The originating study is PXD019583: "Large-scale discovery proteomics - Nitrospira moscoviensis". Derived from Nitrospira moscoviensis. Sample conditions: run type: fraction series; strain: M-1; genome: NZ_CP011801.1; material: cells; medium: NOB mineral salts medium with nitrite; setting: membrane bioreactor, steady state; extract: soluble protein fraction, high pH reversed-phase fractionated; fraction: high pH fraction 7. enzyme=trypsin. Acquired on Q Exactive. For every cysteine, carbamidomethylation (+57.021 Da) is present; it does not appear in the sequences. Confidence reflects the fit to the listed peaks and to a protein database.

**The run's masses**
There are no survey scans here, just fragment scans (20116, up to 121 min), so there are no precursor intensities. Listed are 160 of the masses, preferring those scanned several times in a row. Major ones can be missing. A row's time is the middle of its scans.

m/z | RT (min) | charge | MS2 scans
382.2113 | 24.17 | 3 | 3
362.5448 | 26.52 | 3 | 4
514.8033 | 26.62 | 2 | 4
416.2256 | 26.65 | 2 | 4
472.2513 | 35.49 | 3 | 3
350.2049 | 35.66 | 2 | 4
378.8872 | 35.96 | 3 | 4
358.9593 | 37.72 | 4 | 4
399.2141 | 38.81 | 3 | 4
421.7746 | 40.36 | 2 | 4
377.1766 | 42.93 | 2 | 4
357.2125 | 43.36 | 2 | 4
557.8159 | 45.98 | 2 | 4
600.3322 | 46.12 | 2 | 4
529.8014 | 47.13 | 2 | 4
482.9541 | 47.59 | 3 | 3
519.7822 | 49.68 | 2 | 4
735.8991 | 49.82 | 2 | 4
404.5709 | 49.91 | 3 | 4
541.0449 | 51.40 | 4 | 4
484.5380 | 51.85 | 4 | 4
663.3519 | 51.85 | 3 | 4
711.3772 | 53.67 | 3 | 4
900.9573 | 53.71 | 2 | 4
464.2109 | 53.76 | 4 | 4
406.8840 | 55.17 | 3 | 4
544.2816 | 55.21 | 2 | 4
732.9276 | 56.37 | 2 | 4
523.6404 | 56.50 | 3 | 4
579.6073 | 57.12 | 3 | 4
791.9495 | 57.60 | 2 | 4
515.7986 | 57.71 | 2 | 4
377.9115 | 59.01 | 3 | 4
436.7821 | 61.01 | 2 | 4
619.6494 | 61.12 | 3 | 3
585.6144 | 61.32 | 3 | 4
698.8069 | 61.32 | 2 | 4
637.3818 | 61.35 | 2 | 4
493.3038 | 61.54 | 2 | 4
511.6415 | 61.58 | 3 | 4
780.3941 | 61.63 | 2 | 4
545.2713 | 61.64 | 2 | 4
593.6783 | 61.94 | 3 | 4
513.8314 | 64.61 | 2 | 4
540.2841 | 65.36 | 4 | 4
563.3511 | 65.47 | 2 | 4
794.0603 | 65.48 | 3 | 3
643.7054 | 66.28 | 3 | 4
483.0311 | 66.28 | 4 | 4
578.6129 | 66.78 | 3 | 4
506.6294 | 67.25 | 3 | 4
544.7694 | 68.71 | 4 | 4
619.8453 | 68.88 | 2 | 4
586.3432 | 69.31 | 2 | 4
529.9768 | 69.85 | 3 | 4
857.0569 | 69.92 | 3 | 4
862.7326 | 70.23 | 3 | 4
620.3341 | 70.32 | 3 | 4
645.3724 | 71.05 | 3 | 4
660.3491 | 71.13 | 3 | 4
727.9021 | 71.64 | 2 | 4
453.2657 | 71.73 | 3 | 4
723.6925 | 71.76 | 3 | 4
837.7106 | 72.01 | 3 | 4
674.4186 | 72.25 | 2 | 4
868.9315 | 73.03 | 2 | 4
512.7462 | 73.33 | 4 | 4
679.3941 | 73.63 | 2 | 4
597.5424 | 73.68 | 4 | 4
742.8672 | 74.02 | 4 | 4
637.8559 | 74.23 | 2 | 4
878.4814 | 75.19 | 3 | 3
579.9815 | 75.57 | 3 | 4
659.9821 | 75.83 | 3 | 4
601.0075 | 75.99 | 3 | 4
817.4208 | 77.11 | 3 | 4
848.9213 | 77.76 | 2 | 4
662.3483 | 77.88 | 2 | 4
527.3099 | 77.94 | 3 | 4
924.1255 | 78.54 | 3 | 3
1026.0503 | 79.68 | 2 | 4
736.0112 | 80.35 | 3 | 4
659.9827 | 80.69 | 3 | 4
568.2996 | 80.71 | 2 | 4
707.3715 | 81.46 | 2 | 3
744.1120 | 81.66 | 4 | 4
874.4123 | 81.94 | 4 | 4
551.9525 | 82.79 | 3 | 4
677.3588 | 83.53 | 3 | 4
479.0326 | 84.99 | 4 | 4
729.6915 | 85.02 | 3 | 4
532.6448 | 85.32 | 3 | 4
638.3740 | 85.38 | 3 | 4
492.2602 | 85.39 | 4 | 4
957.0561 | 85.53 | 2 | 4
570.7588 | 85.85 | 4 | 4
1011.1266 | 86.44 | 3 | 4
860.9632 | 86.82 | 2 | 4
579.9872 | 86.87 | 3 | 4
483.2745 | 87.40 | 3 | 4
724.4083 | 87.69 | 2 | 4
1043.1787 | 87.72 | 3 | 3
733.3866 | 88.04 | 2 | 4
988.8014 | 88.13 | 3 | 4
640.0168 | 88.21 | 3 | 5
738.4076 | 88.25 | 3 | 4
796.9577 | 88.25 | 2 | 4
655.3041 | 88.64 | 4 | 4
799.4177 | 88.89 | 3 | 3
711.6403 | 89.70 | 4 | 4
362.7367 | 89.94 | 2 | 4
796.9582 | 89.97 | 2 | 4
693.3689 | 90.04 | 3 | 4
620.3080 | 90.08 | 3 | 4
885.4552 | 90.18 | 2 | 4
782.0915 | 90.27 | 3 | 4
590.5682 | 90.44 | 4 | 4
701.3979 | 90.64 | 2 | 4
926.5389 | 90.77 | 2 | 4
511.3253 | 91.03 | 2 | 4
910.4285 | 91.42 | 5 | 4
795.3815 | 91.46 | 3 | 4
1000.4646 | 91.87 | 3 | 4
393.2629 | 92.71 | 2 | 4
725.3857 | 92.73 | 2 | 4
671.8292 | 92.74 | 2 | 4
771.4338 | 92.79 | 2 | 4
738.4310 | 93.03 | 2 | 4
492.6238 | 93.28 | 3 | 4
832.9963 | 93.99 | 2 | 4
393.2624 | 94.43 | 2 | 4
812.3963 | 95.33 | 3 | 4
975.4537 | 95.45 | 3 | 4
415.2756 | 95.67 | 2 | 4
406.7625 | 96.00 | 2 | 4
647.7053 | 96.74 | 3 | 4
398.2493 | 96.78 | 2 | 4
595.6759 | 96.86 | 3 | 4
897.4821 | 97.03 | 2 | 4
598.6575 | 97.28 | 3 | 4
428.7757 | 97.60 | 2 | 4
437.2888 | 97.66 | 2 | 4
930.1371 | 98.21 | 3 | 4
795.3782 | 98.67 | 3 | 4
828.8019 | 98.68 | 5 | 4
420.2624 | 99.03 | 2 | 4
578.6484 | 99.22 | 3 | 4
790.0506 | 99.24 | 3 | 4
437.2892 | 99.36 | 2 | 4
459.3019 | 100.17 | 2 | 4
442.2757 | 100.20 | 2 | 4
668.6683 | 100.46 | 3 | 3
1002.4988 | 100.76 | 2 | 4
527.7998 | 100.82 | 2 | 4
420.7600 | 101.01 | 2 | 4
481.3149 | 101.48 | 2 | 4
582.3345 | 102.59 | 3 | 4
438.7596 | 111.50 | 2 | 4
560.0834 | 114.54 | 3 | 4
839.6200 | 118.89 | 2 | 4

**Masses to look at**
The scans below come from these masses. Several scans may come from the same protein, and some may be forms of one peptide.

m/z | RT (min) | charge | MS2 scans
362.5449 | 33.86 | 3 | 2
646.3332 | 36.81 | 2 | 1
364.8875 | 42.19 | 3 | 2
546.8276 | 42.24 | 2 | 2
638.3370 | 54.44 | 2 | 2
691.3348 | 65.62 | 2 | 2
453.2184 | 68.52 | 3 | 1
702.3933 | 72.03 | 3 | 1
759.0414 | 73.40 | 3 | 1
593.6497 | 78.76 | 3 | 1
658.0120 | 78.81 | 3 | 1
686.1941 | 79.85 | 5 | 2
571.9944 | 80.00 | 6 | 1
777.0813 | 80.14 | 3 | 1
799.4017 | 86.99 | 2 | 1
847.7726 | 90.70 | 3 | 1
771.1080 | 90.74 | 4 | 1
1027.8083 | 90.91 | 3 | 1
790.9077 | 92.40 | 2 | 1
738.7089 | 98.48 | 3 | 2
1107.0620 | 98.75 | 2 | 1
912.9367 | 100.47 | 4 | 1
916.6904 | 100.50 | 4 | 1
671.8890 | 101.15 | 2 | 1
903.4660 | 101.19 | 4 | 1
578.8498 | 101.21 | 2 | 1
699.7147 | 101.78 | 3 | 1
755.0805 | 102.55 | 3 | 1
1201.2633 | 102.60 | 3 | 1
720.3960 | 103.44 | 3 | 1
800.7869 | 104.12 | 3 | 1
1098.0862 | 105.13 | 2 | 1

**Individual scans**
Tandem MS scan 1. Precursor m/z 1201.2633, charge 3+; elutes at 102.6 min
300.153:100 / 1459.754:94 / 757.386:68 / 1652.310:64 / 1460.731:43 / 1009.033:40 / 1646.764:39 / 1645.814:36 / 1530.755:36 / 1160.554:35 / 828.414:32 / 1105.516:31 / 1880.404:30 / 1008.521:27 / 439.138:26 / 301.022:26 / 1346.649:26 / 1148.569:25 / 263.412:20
Candidate: TDRDGLVAYNAGLIADKLEALSAVQMTGQEGNPSP (0.60); else anything else (0.40)
Protein: HEAT repeat domain-containing protein (NITMOv2_4497, A0A0K2GIV6), if the peptide is right
Peak annotations:
- 300.153: y3
- 757.386: b7
- 828.414: b8
- 1105.516: b10
- 1346.649: b13
- 1459.754: b14
- 1645.814: b16
- 1008.521: b19^2

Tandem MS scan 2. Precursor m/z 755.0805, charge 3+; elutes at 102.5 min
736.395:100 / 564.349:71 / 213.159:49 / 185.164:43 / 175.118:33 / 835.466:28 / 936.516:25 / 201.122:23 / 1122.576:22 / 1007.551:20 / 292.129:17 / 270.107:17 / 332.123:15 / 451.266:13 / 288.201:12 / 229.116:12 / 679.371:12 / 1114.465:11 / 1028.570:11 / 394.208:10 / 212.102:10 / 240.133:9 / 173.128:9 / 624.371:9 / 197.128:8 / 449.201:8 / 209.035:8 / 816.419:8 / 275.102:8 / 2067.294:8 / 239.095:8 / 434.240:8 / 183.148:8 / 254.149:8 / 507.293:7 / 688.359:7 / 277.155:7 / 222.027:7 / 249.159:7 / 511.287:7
Candidate: LVIGPGSLYQIDATVGDIYLR (0.99)
Protein: Putative Transposon Tn7 transposition protein TnsB (NITMOv2_0119, A0A0K2GJK8)
Peak annotations:
- 175.118: y1
- 288.201: y2
- 451.266: y3
- 564.349: y4
- 679.371: y5
- 736.395: y6
- 835.466: y7
- 936.516: y8
- 1007.551: y9
- 1122.576: y10
- 213.159: b2
- 624.371: b7
- 1028.570: b10
- 434.240: y3-NH3
- 185.164: a2
- 173.128: SL-CO internal
- 201.122: SL internal
- 212.102: GPG internal
- 229.116: ID internal
- 249.159: LY-CO internal
- 277.155: LY internal
- 292.129: YQ internal
- 449.201: GDIY internal

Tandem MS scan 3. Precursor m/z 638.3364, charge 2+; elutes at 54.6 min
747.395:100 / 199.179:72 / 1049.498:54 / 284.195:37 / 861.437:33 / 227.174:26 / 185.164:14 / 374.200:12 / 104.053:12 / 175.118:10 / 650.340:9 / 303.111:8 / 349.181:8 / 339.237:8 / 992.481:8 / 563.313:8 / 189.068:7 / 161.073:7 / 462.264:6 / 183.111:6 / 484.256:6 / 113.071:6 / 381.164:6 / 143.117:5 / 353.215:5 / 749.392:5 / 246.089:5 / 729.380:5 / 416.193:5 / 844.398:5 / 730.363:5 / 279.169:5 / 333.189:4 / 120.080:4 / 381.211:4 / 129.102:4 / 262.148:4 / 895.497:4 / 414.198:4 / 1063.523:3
Candidate: LLGMNPSTLSSR (0.99)
Protein: DNA-binding protein Fis / transcriptional regulator, Fis family (NITMOv2_0458, A0A0K2G7P6)
Peak annotations:
- 175.118: y1
- 262.148: y2
- 349.181: y3
- 462.264: y4
- 563.313: y5
- 650.340: y6
- 747.395: y7
- 374.200: y7^2
- 861.437: y8
- 992.481: y9
- 1049.498: y10
- 227.174: b2
- 284.195: b3
- 729.380: y7-H2O
- 730.363: y7-NH3
- 199.179: a2
- 161.073: GM-CO internal
- 189.068: GM internal
- 246.089: MN internal
- 303.111: GMN internal
- 416.193: LGMN internal
- 104.053: imm(M)

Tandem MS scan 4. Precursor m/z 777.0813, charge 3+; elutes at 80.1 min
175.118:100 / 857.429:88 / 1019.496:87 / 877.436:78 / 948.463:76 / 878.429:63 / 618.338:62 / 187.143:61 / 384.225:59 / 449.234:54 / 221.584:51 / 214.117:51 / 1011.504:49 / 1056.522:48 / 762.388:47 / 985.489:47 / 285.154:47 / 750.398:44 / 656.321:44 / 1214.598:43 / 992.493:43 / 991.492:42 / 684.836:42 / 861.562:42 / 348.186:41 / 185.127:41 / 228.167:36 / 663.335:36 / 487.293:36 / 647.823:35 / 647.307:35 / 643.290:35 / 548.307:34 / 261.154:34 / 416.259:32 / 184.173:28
Candidate: GGVAVKPWSTLTLAADVDVTSNK (0.99)
Protein: PorV/PorQ family protein (NITMOv2_2288, A0A0K2GCV8)
Peak annotations:
- 261.154: y2
- 348.186: y3
- 449.234: y4
- 548.307: y5
- 663.335: y6
- 762.388: y7
- 877.436: y8
- 948.463: y9
- 1019.496: y10
- 214.117: b3
- 285.154: b4
- 384.225: b5

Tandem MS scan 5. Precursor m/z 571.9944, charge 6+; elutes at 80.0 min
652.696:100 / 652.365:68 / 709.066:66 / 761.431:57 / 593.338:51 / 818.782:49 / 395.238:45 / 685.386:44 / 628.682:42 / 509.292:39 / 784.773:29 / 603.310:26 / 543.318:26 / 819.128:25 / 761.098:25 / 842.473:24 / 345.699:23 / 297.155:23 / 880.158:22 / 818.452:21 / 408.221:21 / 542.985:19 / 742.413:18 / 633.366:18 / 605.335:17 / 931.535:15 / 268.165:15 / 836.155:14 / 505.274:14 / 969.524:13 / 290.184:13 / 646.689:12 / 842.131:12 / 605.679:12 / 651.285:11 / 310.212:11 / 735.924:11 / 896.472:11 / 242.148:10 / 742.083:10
Candidate: APKPAQPVLATAGVAVAAADRPLKDLDRPTFLR as its M+1 isotope (0.99)
Protein: Cell division protein FtsZ (ftsZ, A0A0K2G883)
Peak annotations:
- 633.366: y5
- 509.292: y8^2
- 735.924: y12^2
- 542.985: y13^3
- 628.682: y16^3
- 652.365: y17^3
- 685.386: y18^3
- 709.066: y19^3
- 742.083: y20^3
- 761.098: y21^3
- 784.773: y22^3
- 818.452: y23^3
- 842.131: y24^3
- 593.338: b6
- 345.699: b7^2
- 395.238: b8^2
- 652.696: b21^3
- 969.524: y17-NH3^2
- 242.148: AVA internal
- 297.155: PAQ internal
- 310.212: PVL internal
- 543.318: y13^3 M+1
- 742.413: y20^3 M+1
- 761.431: y21^3 M+1
- 818.782: y23^3 M+1

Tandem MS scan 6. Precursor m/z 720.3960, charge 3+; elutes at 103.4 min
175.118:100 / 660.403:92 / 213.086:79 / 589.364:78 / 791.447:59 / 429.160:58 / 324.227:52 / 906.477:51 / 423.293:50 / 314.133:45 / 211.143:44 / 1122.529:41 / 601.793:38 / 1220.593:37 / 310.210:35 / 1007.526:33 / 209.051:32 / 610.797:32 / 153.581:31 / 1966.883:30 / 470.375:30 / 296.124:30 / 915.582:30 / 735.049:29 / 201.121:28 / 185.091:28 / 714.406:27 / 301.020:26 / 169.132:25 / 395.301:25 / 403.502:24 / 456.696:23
Candidate: VPLIVLTGFPDTDMATSLLR (0.90)
Protein: Putative Response regulator, CheY-like (NITMOv2_4091, A0A0K2GHP0)
Peak annotations:
- 175.118: y1
- 589.364: y5
- 660.403: y6
- 791.447: y7
- 906.477: y8
- 1007.526: y9
- 1122.529: y10
- 310.210: b3
- 423.293: b4
- 601.793: y11-NH3^2
- 169.132: a2
- 395.301: a4
- 714.406: precursor-H2O^3
- 185.091: PD-CO internal
- 201.121: SL internal
- 211.143: PL internal
- 213.086: PD internal
- 296.124: PDT-H2O internal
- 314.133: PDT internal
- 324.227: PLI internal
- 429.160: PDTD internal

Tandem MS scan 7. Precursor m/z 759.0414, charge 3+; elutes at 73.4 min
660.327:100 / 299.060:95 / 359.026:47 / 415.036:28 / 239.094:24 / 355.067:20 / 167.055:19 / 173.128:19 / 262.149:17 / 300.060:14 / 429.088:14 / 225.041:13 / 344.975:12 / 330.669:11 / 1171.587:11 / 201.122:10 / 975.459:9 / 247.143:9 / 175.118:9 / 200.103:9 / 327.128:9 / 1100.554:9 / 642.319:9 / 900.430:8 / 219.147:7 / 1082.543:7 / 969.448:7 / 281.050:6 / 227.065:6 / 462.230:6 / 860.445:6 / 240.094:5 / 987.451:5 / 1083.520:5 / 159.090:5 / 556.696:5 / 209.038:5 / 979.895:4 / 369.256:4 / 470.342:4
Candidate: SLGAWHTFSLAQDTVPTAESR as its M+1 isotope (0.99)
Protein: Putative Tn7-like transposition protein D (NITMOv2_0116, A0A0K2G6F8)
Peak annotations:
- 175.118: y1
- 262.149: y2
- 462.230: y4
- 660.327: y6
- 330.669: y6^2
- 860.445: y8
- 975.459: y9
- 201.122: b2
- 900.430: b8
- 987.451: b9
- 1100.554: b10
- 1171.587: b11
- 642.319: y6-H2O
- 969.448: b9-H2O
- 1082.543: b10-H2O
- 173.128: a2
- 200.103: AQ internal
- 159.090: imm(W)

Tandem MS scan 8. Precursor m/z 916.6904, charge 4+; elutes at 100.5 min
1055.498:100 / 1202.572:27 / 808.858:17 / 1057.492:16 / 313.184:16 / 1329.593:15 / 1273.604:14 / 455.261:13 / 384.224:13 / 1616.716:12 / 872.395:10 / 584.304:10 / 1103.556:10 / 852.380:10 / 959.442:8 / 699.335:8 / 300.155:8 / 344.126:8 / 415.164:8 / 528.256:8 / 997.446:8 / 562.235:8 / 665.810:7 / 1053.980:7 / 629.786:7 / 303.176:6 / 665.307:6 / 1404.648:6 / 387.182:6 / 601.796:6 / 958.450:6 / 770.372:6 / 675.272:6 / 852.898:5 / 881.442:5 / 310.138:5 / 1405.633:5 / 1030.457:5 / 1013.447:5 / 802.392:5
Candidate: ALQAAECGASAIDAIVLSTTSPDM(+15.99)AFPSTACHVQR as its M+1 isotope (0.85); else ALQAAECGASAIDAIVLSTTSP(+15.99)DMAFPSTACHVQR as its M+1 isotope (0.05)
Protein: 3-oxoacyl-[acyl-carrier-protein] synthase 3 (fabH, A0A0K2G958)
Peak annotations under the best match:
- 303.176: y2
- 699.335: y5
- 770.372: y6
- 958.450: y8
- 1055.498: y9
- 528.256: y9^2
- 1202.572: y10
- 601.796: y10^2
- 1273.604: y11
- 802.392: y22^3
- 313.184: b3
- 384.224: b4
- 455.261: b5
- 584.304: b6
- 872.395: b9
- 1030.457: b11
- 1329.593: b14
- 1013.447: b11-NH3
- 300.155: AID internal

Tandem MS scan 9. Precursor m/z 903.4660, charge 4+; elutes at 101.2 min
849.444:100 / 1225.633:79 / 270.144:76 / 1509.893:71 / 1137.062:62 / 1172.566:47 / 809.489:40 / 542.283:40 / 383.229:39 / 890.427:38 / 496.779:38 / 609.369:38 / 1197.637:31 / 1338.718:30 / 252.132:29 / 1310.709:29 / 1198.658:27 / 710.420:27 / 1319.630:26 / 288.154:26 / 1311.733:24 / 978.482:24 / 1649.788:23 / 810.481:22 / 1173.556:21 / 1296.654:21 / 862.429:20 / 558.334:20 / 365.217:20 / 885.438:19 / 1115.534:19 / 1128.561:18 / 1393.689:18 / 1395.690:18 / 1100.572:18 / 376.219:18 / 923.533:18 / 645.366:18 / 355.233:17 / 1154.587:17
Candidate: ERPLITVNCAAIPATLIESELFGHEPGAFTGATK (0.90)
Protein: DNA-binding protein Fis / transcriptional regulator, Fis family (NITMOv2_0458, A0A0K2G7P6)
Peak annotations:
- 376.219: y4
- 849.444: y9
- 978.482: y10
- 1115.534: y11
- 1172.566: y12
- 1319.630: y13
- 1137.062: y22^2
- 609.369: b5
- 710.420: b6
- 809.489: b7
- 923.533: b8
- 542.283: b9^2
- 1154.587: b10
- 1225.633: b11
- 1338.718: b12
- 1128.561: y22-NH3^2
- 1197.637: a11
- 252.132: PAT-H2O internal
- 270.144: PAT internal
- 383.229: IPAT internal

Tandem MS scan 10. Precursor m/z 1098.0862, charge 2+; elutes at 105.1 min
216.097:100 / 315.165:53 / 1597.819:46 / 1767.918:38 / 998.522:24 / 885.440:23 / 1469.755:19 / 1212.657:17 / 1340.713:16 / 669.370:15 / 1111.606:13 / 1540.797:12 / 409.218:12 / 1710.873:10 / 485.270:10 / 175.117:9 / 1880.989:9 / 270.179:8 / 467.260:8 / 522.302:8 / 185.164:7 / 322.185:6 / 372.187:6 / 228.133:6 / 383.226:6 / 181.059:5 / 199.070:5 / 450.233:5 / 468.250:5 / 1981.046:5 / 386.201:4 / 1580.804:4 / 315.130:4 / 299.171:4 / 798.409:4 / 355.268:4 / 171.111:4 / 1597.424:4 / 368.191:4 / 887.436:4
Candidate: SQVIGLGAEQTILSEFLSFR (0.99)
Protein: PorV/PorQ family protein (NITMOv2_2288, A0A0K2GCV8)
Peak annotations:
- 175.117: y1
- 322.185: y2
- 409.218: y3
- 522.302: y4
- 669.370: y5
- 798.409: y6
- 885.440: y7
- 998.522: y8
- 1111.606: y9
- 1212.657: y10
- 1340.713: y11
- 1469.755: y12
- 1540.797: y13
- 1597.819: y14
- 1767.918: y16
- 1880.989: y17
- 216.097: b2
- 315.165: b3
- 485.270: b5
- 1580.804: y14-NH3
- 199.070: b2-NH3
- 467.260: b5-H2O
- 468.250: b5-NH3
- 171.111: IG internal
- 228.133: QV internal
- 270.179: VIG internal
- 299.171: GLGA internal

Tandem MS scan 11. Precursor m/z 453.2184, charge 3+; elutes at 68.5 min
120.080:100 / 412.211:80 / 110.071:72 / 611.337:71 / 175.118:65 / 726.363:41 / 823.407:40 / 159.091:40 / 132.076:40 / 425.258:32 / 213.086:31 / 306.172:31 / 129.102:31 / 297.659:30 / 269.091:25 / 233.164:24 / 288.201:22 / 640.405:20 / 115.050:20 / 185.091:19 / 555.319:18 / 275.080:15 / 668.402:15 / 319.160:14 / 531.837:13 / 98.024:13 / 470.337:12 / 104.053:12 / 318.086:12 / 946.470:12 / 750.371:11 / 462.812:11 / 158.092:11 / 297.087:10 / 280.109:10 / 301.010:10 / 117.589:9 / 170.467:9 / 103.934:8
Candidate: NCFLPDWHLR (0.99)
Protein: Putative Transposon Tn7 transposition protein TnsB (NITMOv2_0119, A0A0K2GJK8)
Peak annotations:
- 175.118: y1
- 288.201: y2
- 425.258: y3
- 611.337: y4
- 306.172: y4^2
- 726.363: y5
- 412.211: y6^2
- 275.080: b2
- 158.092: y1-NH3
- 297.659: y4-NH3^2
- 185.091: PD-CO internal
- 213.086: PD internal
- 110.071: imm(H)
- 120.080: imm(F)
- 159.091: imm(W)

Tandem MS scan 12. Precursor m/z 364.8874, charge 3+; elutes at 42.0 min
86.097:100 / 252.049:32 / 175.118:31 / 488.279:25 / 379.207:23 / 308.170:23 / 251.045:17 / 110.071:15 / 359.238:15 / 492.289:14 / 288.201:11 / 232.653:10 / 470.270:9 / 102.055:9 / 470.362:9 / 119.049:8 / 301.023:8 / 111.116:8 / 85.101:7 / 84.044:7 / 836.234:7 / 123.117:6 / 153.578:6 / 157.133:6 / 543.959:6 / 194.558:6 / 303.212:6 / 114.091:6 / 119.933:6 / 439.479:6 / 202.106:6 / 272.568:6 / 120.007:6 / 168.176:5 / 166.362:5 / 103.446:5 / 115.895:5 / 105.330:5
Candidate: AVHALIEALR (0.99)
Protein: HEAT repeat domain-containing protein (NITMOv2_4497, A0A0K2GIV6)
Peak annotations:
- 175.118: y1
- 288.201: y2
- 359.238: y3
- 488.279: y4
- 308.170: b3
- 379.207: b4
- 492.289: b5
- 470.270: y4-H2O
- 84.044: imm(E-H2O)
- 86.097: imm(L/I)
- 102.055: imm(E)
- 110.071: imm(H)

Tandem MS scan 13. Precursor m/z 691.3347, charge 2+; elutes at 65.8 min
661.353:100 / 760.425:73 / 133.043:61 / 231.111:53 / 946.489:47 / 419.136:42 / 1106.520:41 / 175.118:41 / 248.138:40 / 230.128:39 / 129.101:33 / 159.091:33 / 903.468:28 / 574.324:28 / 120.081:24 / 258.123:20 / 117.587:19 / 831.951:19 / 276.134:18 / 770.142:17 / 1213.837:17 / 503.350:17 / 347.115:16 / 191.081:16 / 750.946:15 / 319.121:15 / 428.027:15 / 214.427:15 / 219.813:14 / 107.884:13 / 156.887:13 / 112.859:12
Candidate: QFCWVSGGLTAR (0.90)
Protein: DNA-binding protein Fis / transcriptional regulator, Fis family (NITMOv2_0458, A0A0K2G7P6)
Peak annotations:
- 175.118: y1
- 574.324: y6
- 661.353: y7
- 760.425: y8
- 946.489: y9
- 1106.520: y10
- 276.134: b2
- 258.123: b2-H2O
- 419.136: b3-NH3
- 248.138: a2
- 319.121: CW-CO internal
- 347.115: CW internal
- 120.081: imm(F)
- 133.043: imm(C(cam))
- 159.091: imm(W)

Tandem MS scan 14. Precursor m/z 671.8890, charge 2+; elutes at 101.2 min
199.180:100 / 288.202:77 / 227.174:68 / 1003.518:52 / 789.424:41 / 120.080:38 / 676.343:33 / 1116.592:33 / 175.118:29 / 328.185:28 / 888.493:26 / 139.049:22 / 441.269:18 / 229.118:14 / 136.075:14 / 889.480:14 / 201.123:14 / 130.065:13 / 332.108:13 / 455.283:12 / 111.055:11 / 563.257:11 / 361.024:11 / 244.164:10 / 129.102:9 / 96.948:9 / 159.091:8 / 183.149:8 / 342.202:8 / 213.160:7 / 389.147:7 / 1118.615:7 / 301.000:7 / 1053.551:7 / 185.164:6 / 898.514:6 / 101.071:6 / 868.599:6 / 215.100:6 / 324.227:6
Candidate: LLLDVIICDIR (0.99)
Protein: Putative Response regulator, CheY-like (NITMOv2_4091, A0A0K2GHP0)
Peak annotations:
- 175.118: y1
- 288.202: y2
- 563.257: y4
- 676.343: y5
- 789.424: y6
- 888.493: y7
- 1003.518: y8
- 1116.592: y9
- 227.174: b2
- 455.283: b4
- 199.180: a2
- 185.164: VI-CO internal
- 201.123: LD-CO internal
- 213.160: VI internal
- 215.100: DV internal
- 229.118: LD internal
- 328.185: LDV internal
- 342.202: LLD internal
- 389.147: ICD internal
- 441.269: LLDV internal

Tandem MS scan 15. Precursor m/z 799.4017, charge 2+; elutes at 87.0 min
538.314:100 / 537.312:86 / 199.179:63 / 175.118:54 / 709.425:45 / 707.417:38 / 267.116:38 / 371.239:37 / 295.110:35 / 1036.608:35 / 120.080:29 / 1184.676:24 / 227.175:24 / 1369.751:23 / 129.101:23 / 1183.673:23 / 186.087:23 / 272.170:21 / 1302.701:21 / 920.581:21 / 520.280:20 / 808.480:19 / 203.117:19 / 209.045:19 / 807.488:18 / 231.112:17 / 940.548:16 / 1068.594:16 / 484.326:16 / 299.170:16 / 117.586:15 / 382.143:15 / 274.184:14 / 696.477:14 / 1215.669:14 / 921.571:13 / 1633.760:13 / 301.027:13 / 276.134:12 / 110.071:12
Candidate: M(+15.99)FSFQEDVLLPVR as its M+1 isotope (0.99)
Protein: Cell division protein FtsZ (ftsZ, A0A0K2G883)
Peak annotations:
- 175.118: y1
- 274.184: y2
- 371.239: y3
- 484.326: y4
- 696.477: y6
- 940.548: y8
- 1068.594: y9
- 1215.669: y10
- 1302.701: y11
- 295.110: b2
- 382.143: b3
- 231.112: b2-CH4SO
- 267.116: a2
- 120.080: imm(F)

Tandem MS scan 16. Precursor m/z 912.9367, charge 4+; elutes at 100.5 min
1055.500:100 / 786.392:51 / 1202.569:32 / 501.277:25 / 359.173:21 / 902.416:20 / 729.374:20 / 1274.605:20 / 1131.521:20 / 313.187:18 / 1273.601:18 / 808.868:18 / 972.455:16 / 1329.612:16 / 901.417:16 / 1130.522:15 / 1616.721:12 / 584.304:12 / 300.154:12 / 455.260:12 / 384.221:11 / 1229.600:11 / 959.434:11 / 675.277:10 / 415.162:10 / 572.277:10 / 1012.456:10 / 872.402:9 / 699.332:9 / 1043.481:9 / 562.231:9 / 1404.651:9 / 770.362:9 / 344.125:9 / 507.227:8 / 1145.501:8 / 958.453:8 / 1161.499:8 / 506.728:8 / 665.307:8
Candidate: ALQAAECGASAIDAIVLSTTSPDMAFPSTACHVQR as its M+2 isotope (0.90)
Protein: 3-oxoacyl-[acyl-carrier-protein] synthase 3 (fabH, A0A0K2G958)
Peak annotations:
- 699.332: y5
- 770.362: y6
- 958.453: y8
- 1055.500: y9
- 1202.569: y10
- 1273.601: y11
- 1404.651: y12
- 507.227: y13^3
- 1616.721: y14
- 808.868: y14^2
- 313.187: b3
- 384.221: b4
- 455.260: b5
- 584.304: b6
- 872.402: b9
- 959.434: b10
- 1329.612: b14
- 1012.456: b11-H2O
- 300.154: AID internal
- 344.125: PDM internal
- 415.162: PDMA internal
- 562.231: PDMAF internal
- 1274.605: y11 M+1

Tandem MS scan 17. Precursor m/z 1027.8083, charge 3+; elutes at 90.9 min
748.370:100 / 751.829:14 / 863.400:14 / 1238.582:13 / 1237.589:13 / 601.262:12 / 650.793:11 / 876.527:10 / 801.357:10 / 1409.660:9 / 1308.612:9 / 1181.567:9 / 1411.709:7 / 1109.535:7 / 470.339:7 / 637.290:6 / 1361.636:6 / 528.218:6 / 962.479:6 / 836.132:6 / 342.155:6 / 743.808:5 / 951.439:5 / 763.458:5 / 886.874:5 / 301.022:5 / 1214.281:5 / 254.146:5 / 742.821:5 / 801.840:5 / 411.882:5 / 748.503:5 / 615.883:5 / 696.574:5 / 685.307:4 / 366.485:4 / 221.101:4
Candidate: GHFGEHAFGFNVSDVATAGAFVDPSNQFR (0.99)
Protein: PorV/PorQ family protein (NITMOv2_2288, A0A0K2GCV8)
Peak annotations:
- 748.370: y6
- 863.400: y7
- 962.479: y8
- 1109.535: y9
- 1237.589: y11
- 1308.612: y12
- 1409.660: y13
- 342.155: b3
- 528.218: b5
- 601.262: b11^2
- 650.793: b12^2
- 751.829: b14^2
- 801.357: b15^2
- 951.439: b19^2
- 1361.636: y26-H2O^2
- 685.307: b13-H2O^2
- 742.821: b14-H2O^2
- 1238.582: y11 M+1

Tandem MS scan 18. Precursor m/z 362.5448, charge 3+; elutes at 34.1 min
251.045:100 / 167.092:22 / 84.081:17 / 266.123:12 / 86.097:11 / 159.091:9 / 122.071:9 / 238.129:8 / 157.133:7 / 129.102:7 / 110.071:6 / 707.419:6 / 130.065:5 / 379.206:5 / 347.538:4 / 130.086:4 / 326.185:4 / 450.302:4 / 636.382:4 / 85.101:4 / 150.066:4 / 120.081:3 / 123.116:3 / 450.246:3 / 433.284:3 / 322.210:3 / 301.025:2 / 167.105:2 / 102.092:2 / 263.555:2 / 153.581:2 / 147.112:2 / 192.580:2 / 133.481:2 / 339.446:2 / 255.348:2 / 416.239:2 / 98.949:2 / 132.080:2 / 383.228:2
Candidate: unassigned

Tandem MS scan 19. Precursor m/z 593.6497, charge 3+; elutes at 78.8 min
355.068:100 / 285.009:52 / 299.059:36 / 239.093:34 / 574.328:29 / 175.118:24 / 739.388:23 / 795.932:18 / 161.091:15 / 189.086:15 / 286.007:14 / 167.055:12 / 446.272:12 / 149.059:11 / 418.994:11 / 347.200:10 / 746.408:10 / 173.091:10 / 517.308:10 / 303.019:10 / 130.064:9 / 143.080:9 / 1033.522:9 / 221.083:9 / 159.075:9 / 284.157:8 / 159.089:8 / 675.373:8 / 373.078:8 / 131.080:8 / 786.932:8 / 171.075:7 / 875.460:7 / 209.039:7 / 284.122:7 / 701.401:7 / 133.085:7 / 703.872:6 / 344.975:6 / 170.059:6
Candidate: STLADRFLEATGAVTAR (0.99)
Protein: Elongation factor 4 (lepA, A0A0K2GGF0)
Peak annotations:
- 175.118: y1
- 347.200: y3
- 446.272: y4
- 517.308: y5
- 574.328: y6
- 675.373: y7
- 746.408: y8
- 875.460: y9
- 703.872: y13^2
- 739.388: y14^2
- 795.932: y15^2
- 189.086: b2
- 1033.522: b9
- 786.932: y15-H2O^2
- 171.075: b2-H2O
- 284.157: b3-H2O
- 161.091: a2

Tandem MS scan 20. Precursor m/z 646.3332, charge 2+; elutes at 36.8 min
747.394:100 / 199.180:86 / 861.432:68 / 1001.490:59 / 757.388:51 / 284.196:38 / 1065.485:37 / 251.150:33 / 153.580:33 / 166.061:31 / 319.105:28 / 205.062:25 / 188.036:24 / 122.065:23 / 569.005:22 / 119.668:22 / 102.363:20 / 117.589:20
Compared with scan 3, the neutral mass is about 15.99 Da heavier. The peaks in common include that scan's b3, y7 and y8. Shifted by that mass: scan 3's y10 to 1065.485.
Candidate: LLGM(+15.99)NPSTLSSR (0.90)
Protein: DNA-binding protein Fis / transcriptional regulator, Fis family (NITMOv2_0458, A0A0K2G7P6)
Peak annotations:
- 747.394: y7
- 861.432: y8
- 1065.485: y10
- 284.196: b3
- 199.180: a2
- 319.105: GM(+15.99)N internal

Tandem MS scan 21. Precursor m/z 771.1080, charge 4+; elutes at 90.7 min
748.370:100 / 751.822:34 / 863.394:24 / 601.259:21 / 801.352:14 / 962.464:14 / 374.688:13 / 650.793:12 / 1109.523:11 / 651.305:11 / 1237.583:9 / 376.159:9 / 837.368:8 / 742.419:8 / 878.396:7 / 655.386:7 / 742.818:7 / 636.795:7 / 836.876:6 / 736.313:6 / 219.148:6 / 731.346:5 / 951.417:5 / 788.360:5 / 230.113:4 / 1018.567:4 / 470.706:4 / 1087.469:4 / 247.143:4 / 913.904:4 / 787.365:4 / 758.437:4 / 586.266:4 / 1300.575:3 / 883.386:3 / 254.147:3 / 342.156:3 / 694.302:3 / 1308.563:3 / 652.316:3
Same neutral mass as scan 17, in a different charge state and at about the same time. Shared peaks include scan 17's b12^2, b14^2, b15^2, y6, y7, y8, y9 and y11.
Candidate: GHFGEHAFGFNVSDVATAGAFVDPSNQFR (0.99)
Protein: PorV/PorQ family protein (NITMOv2_2288, A0A0K2GCV8)
Peak annotations:
- 748.370: y6
- 374.688: y6^2
- 863.394: y7
- 962.464: y8
- 1109.523: y9
- 1237.583: y11
- 342.156: b3
- 736.313: b7
- 883.386: b8
- 470.706: b9^2
- 1087.469: b10
- 601.259: b11^2
- 1300.575: b12
- 650.793: b12^2
- 694.302: b13^2
- 751.822: b14^2
- 801.352: b15^2
- 836.876: b16^2
- 951.417: b19^2
- 731.346: y6-NH3
- 742.818: b14-H2O^2
- 878.396: b17-H2O^2
- 913.904: b18-H2O^2
- 219.148: FV-CO internal
- 230.113: TAG internal
- 247.143: FV internal

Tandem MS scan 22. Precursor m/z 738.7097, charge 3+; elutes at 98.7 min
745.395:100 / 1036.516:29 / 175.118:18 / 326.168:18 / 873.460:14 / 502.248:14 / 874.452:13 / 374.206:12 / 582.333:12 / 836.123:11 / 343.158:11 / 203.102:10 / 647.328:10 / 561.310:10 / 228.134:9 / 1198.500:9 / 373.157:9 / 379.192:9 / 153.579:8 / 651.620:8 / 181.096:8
Candidate: ISTTYGVDVGAIYQPSSWLR as its M+1 isotope (0.90)
Protein: PorV/PorQ family protein (NITMOv2_2288, A0A0K2GCV8)
Peak annotations:
- 175.118: y1
- 561.310: y4
- 745.395: y6
- 873.460: y7
- 1036.516: y8
- 203.102: TT internal
- 228.134: VGA internal
- 343.158: DVGA internal

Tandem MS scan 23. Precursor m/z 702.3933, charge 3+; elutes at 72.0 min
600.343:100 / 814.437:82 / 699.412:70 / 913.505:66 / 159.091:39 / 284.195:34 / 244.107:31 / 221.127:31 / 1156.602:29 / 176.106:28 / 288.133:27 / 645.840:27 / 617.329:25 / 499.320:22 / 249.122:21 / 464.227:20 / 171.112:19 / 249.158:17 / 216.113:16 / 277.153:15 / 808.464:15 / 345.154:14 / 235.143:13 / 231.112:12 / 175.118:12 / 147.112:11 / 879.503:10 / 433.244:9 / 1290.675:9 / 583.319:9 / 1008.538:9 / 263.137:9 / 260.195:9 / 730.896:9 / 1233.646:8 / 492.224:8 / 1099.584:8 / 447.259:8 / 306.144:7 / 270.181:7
Candidate: GILYVVGIGPGAEAHATPAALK (0.99)
Protein: Cobalt-precorrin-3B C(17)-methyltransferase (cbiH, A0A0K2GAP9)
Peak annotations:
- 147.112: y1
- 260.195: y2
- 499.320: y5
- 808.464: y8
- 879.503: y9
- 1008.538: y10
- 1233.646: y13
- 617.329: y13^2
- 1290.675: y14
- 645.840: y14^2
- 730.896: y16^2
- 171.112: b2
- 284.195: b3
- 447.259: b4
- 270.181: VGI internal
Likely co-fragmented peptide: FTGWVDVPLSQR (2+), giving y1 175.118, b2 249.122, b3 306.144, b4 492.224, y5 600.343, y6 699.412, y7 814.437, y8 913.505, y9 1099.584, y10 1156.602

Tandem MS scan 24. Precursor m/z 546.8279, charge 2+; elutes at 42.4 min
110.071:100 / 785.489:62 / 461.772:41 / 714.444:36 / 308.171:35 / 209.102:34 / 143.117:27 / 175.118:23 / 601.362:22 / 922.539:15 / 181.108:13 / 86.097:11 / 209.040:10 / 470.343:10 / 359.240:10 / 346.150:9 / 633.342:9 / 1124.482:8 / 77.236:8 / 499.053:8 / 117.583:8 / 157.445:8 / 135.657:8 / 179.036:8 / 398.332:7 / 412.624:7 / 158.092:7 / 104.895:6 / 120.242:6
Same neutral mass as scan 12, at another charge and at about the same time. Recurring here: that scan's b3, y1 and y3.
Candidate: AVHALIEALR (0.99)
Protein: HEAT repeat domain-containing protein (NITMOv2_4497, A0A0K2GIV6)
Peak annotations:
- 175.118: y1
- 359.240: y3
- 601.362: y5
- 714.444: y6
- 785.489: y7
- 922.539: y8
- 461.772: y8^2
- 308.171: b3
- 158.092: y1-NH3
- 143.117: a2
- 181.108: HA-CO internal
- 209.102: HA internal
- 86.097: imm(L/I)
- 110.071: imm(H)

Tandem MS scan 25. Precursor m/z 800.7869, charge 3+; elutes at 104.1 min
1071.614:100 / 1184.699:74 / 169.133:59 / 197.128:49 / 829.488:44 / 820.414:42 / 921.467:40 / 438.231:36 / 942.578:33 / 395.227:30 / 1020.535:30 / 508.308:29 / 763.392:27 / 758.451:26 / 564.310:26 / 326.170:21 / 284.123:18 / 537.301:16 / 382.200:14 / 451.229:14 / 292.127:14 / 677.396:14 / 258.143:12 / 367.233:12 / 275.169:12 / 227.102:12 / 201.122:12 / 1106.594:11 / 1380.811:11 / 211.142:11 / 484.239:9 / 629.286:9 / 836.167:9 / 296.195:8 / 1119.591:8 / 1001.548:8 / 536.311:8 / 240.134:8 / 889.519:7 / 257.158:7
Candidate: (-17.03)-QAVLLLHALELPVVTGPEVYQK (0.99)
Protein: PIN domain-containing protein (NITMOv2_1050, A0A0K2G939)
Peak annotations:
- 275.169: y2
- 438.231: y3
- 537.301: y4
- 763.392: y6
- 382.200: y6^2
- 820.414: y7
- 921.467: y8
- 1020.535: y9
- 1119.591: y10
- 395.227: b4
- 508.308: b5
- 758.451: b7
- 829.488: b8
- 942.578: b9
- 1071.614: b10
- 536.311: b10^2
- 1184.699: b11
- 1380.811: b13
- 257.158: y2-H2O
- 258.143: y2-NH3
- 367.233: a4
- 169.133: PV-CO internal
- 197.128: PV internal
- 201.122: VT internal
- 211.142: LP internal
- 227.102: PE internal
- 284.123: GPE internal
- 292.127: YQ internal
- 296.195: PVV internal
- 326.170: PEV internal
- 451.229: HALE internal

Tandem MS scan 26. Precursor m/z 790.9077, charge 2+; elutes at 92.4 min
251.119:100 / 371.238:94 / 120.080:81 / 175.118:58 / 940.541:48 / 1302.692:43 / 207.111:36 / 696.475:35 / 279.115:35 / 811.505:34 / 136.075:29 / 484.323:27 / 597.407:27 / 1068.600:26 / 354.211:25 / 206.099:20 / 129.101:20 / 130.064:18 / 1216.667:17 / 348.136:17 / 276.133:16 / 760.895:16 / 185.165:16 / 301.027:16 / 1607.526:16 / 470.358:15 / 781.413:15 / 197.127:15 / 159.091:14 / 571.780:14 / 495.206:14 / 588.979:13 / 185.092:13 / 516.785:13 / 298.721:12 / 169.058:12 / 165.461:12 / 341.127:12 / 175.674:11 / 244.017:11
Candidate: MFSFQEDVLLPVR (0.99)
Protein: Cell division protein FtsZ (ftsZ, A0A0K2G883)
Peak annotations:
- 175.118: y1
- 371.238: y3
- 484.323: y4
- 597.407: y5
- 696.475: y6
- 811.505: y7
- 940.541: y8
- 1068.600: y9
- 1302.692: y11
- 279.115: b2
- 354.211: y3-NH3
- 348.136: b3-H2O
- 495.206: b4-H2O
- 251.119: a2
- 197.127: PV internal
- 276.133: FQ internal
- 120.080: imm(F)

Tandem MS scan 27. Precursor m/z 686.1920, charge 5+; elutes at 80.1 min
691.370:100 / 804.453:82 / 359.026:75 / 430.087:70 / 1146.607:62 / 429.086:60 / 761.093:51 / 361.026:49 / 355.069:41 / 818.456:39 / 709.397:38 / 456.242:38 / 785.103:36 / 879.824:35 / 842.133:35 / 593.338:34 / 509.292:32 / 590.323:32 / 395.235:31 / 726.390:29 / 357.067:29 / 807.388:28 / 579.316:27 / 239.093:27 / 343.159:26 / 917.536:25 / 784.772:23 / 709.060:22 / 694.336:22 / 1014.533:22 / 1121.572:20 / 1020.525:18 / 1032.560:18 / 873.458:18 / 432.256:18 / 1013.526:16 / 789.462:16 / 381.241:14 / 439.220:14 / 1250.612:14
Candidate: APKPAQPVLATAGVAVAAADRPLKDLDRPTFLR as its M+1 isotope (0.80); else anything else (0.20)
Protein: Cell division protein FtsZ (ftsZ, A0A0K2G883), if the peptide is right
Peak annotations:
- 509.292: y8^2
- 709.060: y19^3
- 761.093: y21^3
- 784.772: y22^3
- 818.456: y23^3
- 842.133: y24^3
- 593.338: b6
- 789.462: b8
- 395.235: b8^2
- 879.824: b27^3
- 709.397: y19^3 M+1
- 785.103: y22^3 M+1

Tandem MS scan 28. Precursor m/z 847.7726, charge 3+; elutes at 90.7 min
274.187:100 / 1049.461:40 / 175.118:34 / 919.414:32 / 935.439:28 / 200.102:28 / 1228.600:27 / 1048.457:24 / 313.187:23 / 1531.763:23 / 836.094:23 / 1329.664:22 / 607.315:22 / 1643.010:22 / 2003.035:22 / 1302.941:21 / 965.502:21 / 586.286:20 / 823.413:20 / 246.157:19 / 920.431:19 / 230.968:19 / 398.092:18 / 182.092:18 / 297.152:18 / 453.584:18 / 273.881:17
Candidate: QAIQGIADVITTTGHVNVDFADVR as its M+1 isotope (0.90)
Protein: Cell division protein FtsZ (ftsZ, A0A0K2G883)
Peak annotations:
- 175.118: y1
- 274.187: y2
- 607.315: y5
- 586.286: y10^2
- 1228.600: y11
- 1329.664: y12
- 1531.763: y14
- 965.502: y18^2
- 200.102: b2
- 313.187: b3
- 182.092: b2-H2O

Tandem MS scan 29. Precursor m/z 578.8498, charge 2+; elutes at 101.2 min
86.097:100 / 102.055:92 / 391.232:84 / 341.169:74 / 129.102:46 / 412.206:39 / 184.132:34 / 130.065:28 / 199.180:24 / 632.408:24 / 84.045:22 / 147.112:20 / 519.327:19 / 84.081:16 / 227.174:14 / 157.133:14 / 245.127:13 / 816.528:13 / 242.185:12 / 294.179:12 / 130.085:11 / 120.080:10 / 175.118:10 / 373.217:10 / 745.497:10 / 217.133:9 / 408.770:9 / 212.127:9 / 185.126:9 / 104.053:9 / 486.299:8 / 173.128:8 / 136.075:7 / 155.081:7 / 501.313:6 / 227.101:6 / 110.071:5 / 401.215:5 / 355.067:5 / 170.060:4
Candidate: not identified

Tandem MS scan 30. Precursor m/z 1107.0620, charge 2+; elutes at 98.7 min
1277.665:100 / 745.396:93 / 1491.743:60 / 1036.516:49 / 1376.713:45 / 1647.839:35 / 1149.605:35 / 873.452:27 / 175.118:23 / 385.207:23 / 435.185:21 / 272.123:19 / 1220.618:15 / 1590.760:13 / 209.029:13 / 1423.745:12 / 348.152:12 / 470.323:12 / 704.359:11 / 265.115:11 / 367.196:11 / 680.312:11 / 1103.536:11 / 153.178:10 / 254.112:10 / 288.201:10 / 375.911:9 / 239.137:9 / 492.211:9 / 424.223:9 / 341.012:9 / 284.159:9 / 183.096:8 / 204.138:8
Candidate: ISTTYGVDVGAIYQPSSWLR (0.99)
Protein: PorV/PorQ family protein (NITMOv2_2288, A0A0K2GCV8)
Peak annotations:
- 175.118: y1
- 288.201: y2
- 745.396: y6
- 873.452: y7
- 1036.516: y8
- 1149.605: y9
- 1277.665: y11
- 1376.713: y12
- 1491.743: y13
- 1647.839: y15
- 284.159: b3-H2O
- 385.207: b4-H2O
- 704.359: b7-H2O
- 265.115: TY internal
- 272.123: GVD internal
- 435.185: YGVD internal

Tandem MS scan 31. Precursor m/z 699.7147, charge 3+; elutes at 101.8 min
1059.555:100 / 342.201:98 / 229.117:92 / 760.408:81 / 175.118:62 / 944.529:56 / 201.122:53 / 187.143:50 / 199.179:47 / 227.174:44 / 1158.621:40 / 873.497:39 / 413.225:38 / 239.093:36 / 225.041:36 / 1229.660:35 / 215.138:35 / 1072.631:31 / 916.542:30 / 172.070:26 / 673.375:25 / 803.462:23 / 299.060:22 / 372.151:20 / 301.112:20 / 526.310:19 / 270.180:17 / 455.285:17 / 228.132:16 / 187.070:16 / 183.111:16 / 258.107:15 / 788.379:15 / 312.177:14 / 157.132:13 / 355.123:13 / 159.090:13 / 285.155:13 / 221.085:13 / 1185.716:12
Candidate: IDILLNGEAVDALSFITHR (0.99)
Protein: Elongation factor 4 (lepA, A0A0K2GGF0)
Peak annotations:
- 175.118: y1
- 312.177: y2
- 413.225: y3
- 526.310: y4
- 673.375: y5
- 760.408: y6
- 873.497: y7
- 944.529: y8
- 1059.555: y9
- 1158.621: y10
- 1229.660: y11
- 229.117: b2
- 342.201: b3
- 455.285: b4
- 201.122: a2
- 172.070: NG internal
- 187.070: GE internal
- 199.179: IL-CO internal
- 227.174: IL internal
- 228.132: LN internal
- 258.107: GEA internal
- 285.155: LNG internal
- 301.112: NGE internal
- 372.151: NGEA internal
Likely co-fragmented peptide: TIIGVLSISDLLR (2+), giving b2 215.138, y7 803.462, y8 916.542, y10 1072.631, y11 1185.716

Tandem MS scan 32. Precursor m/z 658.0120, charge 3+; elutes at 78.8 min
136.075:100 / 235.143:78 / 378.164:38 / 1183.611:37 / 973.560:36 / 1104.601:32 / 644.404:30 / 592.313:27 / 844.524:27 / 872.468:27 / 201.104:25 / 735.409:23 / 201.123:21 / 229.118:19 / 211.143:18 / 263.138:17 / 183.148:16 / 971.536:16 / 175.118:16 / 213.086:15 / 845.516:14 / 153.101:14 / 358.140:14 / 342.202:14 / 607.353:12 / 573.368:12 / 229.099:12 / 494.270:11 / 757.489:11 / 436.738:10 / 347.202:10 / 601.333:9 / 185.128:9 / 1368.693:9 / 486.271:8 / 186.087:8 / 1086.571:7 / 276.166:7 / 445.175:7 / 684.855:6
Candidate: YVDLIANPDVHQIFATR (0.99)
Protein: Lysine--tRNA ligase (lysU, A0A0K2GCL3)
Peak annotations:
- 175.118: y1
- 276.166: y2
- 347.202: y3
- 494.270: y4
- 607.353: y5
- 735.409: y6
- 872.468: y7
- 436.738: y7^2
- 971.536: y8
- 486.271: y8^2
- 1086.571: y9
- 1183.611: y10
- 592.313: y10^2
- 1368.693: y12
- 684.855: y12^2
- 263.138: b2
- 378.164: b3
- 235.143: a2
- 185.128: IA internal
- 186.087: AN internal
- 201.123: DL-CO internal
- 213.086: PD internal
- 229.118: DL internal
- 342.202: DLI internal
- 136.075: imm(Y)

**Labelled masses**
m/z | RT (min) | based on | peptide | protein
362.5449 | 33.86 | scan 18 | not assigned | -
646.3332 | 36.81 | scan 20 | LLGM(+15.99)NPSTLSSR | DNA-binding protein Fis / transcriptional regulator, Fis family (A0A0K2G7P6)
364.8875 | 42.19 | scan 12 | AVHALIEALR | HEAT repeat domain-containing protein (A0A0K2GIV6)
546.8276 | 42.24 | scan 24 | AVHALIEALR | HEAT repeat domain-containing protein (A0A0K2GIV6)
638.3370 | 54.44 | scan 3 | LLGMNPSTLSSR | DNA-binding protein Fis / transcriptional regulator, Fis family (A0A0K2G7P6)
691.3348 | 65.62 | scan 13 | QFCWVSGGLTAR | DNA-binding protein Fis / transcriptional regulator, Fis family (A0A0K2G7P6)
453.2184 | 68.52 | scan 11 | NCFLPDWHLR | Putative Transposon Tn7 transposition protein TnsB (A0A0K2GJK8)
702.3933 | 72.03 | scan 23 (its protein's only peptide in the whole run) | GILYVVGIGPGAEAHATPAALK | cbiH (rests on one peptide)
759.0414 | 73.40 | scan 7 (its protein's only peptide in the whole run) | SLGAWHTFSLAQDTVPTAESR as its M+1 isotope | Putative Tn7-like transposition protein D (A0A0K2G6F8) (rests on one peptide)
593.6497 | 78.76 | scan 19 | STLADRFLEATGAVTAR | lepA
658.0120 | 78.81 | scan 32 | YVDLIANPDVHQIFATR | lysU
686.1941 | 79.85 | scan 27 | APKPAQPVLATAGVAVAAADRPLKDLDRPTFLR as its M+1 isotope (uncertain) | ftsZ, if the peptide is right
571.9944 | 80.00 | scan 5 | APKPAQPVLATAGVAVAAADRPLKDLDRPTFLR as its M+1 isotope | ftsZ
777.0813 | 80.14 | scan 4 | GGVAVKPWSTLTLAADVDVTSNK | PorV/PorQ family protein (A0A0K2GCV8)
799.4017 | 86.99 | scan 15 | M(+15.99)FSFQEDVLLPVR as its M+1 isotope | ftsZ
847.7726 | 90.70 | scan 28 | QAIQGIADVITTTGHVNVDFADVR as its M+1 isotope | ftsZ
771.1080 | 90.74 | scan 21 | GHFGEHAFGFNVSDVATAGAFVDPSNQFR | PorV/PorQ family protein (A0A0K2GCV8)
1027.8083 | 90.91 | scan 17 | GHFGEHAFGFNVSDVATAGAFVDPSNQFR | PorV/PorQ family protein (A0A0K2GCV8)
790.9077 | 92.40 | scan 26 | MFSFQEDVLLPVR | ftsZ
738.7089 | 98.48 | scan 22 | ISTTYGVDVGAIYQPSSWLR as its M+1 isotope | PorV/PorQ family protein (A0A0K2GCV8)
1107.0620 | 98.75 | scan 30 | ISTTYGVDVGAIYQPSSWLR | PorV/PorQ family protein (A0A0K2GCV8)
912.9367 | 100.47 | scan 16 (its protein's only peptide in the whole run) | ALQAAECGASAIDAIVLSTTSPDMAFPSTACHVQR as its M+2 isotope | fabH (rests on one peptide)
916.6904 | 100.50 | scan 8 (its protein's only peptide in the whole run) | ALQAAECGASAIDAIVLSTTSPDM(+15.99)AFPSTACHVQR as its M+1 isotope (site uncertain) | fabH (rests on one peptide)
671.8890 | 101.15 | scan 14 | LLLDVIICDIR | Putative Response regulator, CheY-like (A0A0K2GHP0)
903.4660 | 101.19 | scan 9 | ERPLITVNCAAIPATLIESELFGHEPGAFTGATK | DNA-binding protein Fis / transcriptional regulator, Fis family (A0A0K2G7P6)
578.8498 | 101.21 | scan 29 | not assigned | -
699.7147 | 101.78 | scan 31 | IDILLNGEAVDALSFITHR | lepA
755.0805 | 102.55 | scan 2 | LVIGPGSLYQIDATVGDIYLR | Putative Transposon Tn7 transposition protein TnsB (A0A0K2GJK8)
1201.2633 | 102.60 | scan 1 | TDRDGLVAYNAGLIADKLEALSAVQMTGQEGNPSP (uncertain) | HEAT repeat domain-containing protein (A0A0K2GIV6), if the peptide is right
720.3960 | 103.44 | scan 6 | VPLIVLTGFPDTDMATSLLR | Putative Response regulator, CheY-like (A0A0K2GHP0)
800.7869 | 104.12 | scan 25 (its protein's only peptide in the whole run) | (-17.03)-QAVLLLHALELPVVTGPEVYQK | PIN domain-containing protein (A0A0K2G939) (rests on one peptide)
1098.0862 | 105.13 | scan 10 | SQVIGLGAEQTILSEFLSFR | PorV/PorQ family protein (A0A0K2GCV8)

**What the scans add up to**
- Scans 2 and 11: 2 peptides of Putative Transposon Tn7 transposition protein TnsB (NITMOv2_0119, A0A0K2GJK8). These scans cover residues 148-157 and 288-308 of its 729 residues.
- Scans 3, 9, 13 and 20: 3 peptides of DNA-binding protein Fis / transcriptional regulator, Fis family (NITMOv2_0458, A0A0K2G7P6). These scans cover residues 254-265, 378-411 and 626-637 of its 647 residues.
- Scans 4, 10, 17, 21, 22 and 30: 4 peptides of PorV/PorQ family protein (NITMOv2_2288, A0A0K2GCV8). These scans cover residues 121-149, 219-238, 267-289 and 297-316 of its 368 residues.
- Scans 5, 15, 26 and 28: 3 peptides of Cell division protein FtsZ (ftsZ, A0A0K2G883). These scans cover residues 1-13, 192-215 and 336-368 of its 399 residues. Scan 27 may belong here too.
- Scans 6 and 14: 2 peptides of Putative Response regulator, CheY-like (NITMOv2_4091, A0A0K2GHP0). These scans cover residues 63-73 and 93-112 of its 144 residues.
- Scans 19 and 31: 2 peptides of Elongation factor 4 (lepA, A0A0K2GGF0). These scans cover residues 19-35 and 485-503 of its 599 residues.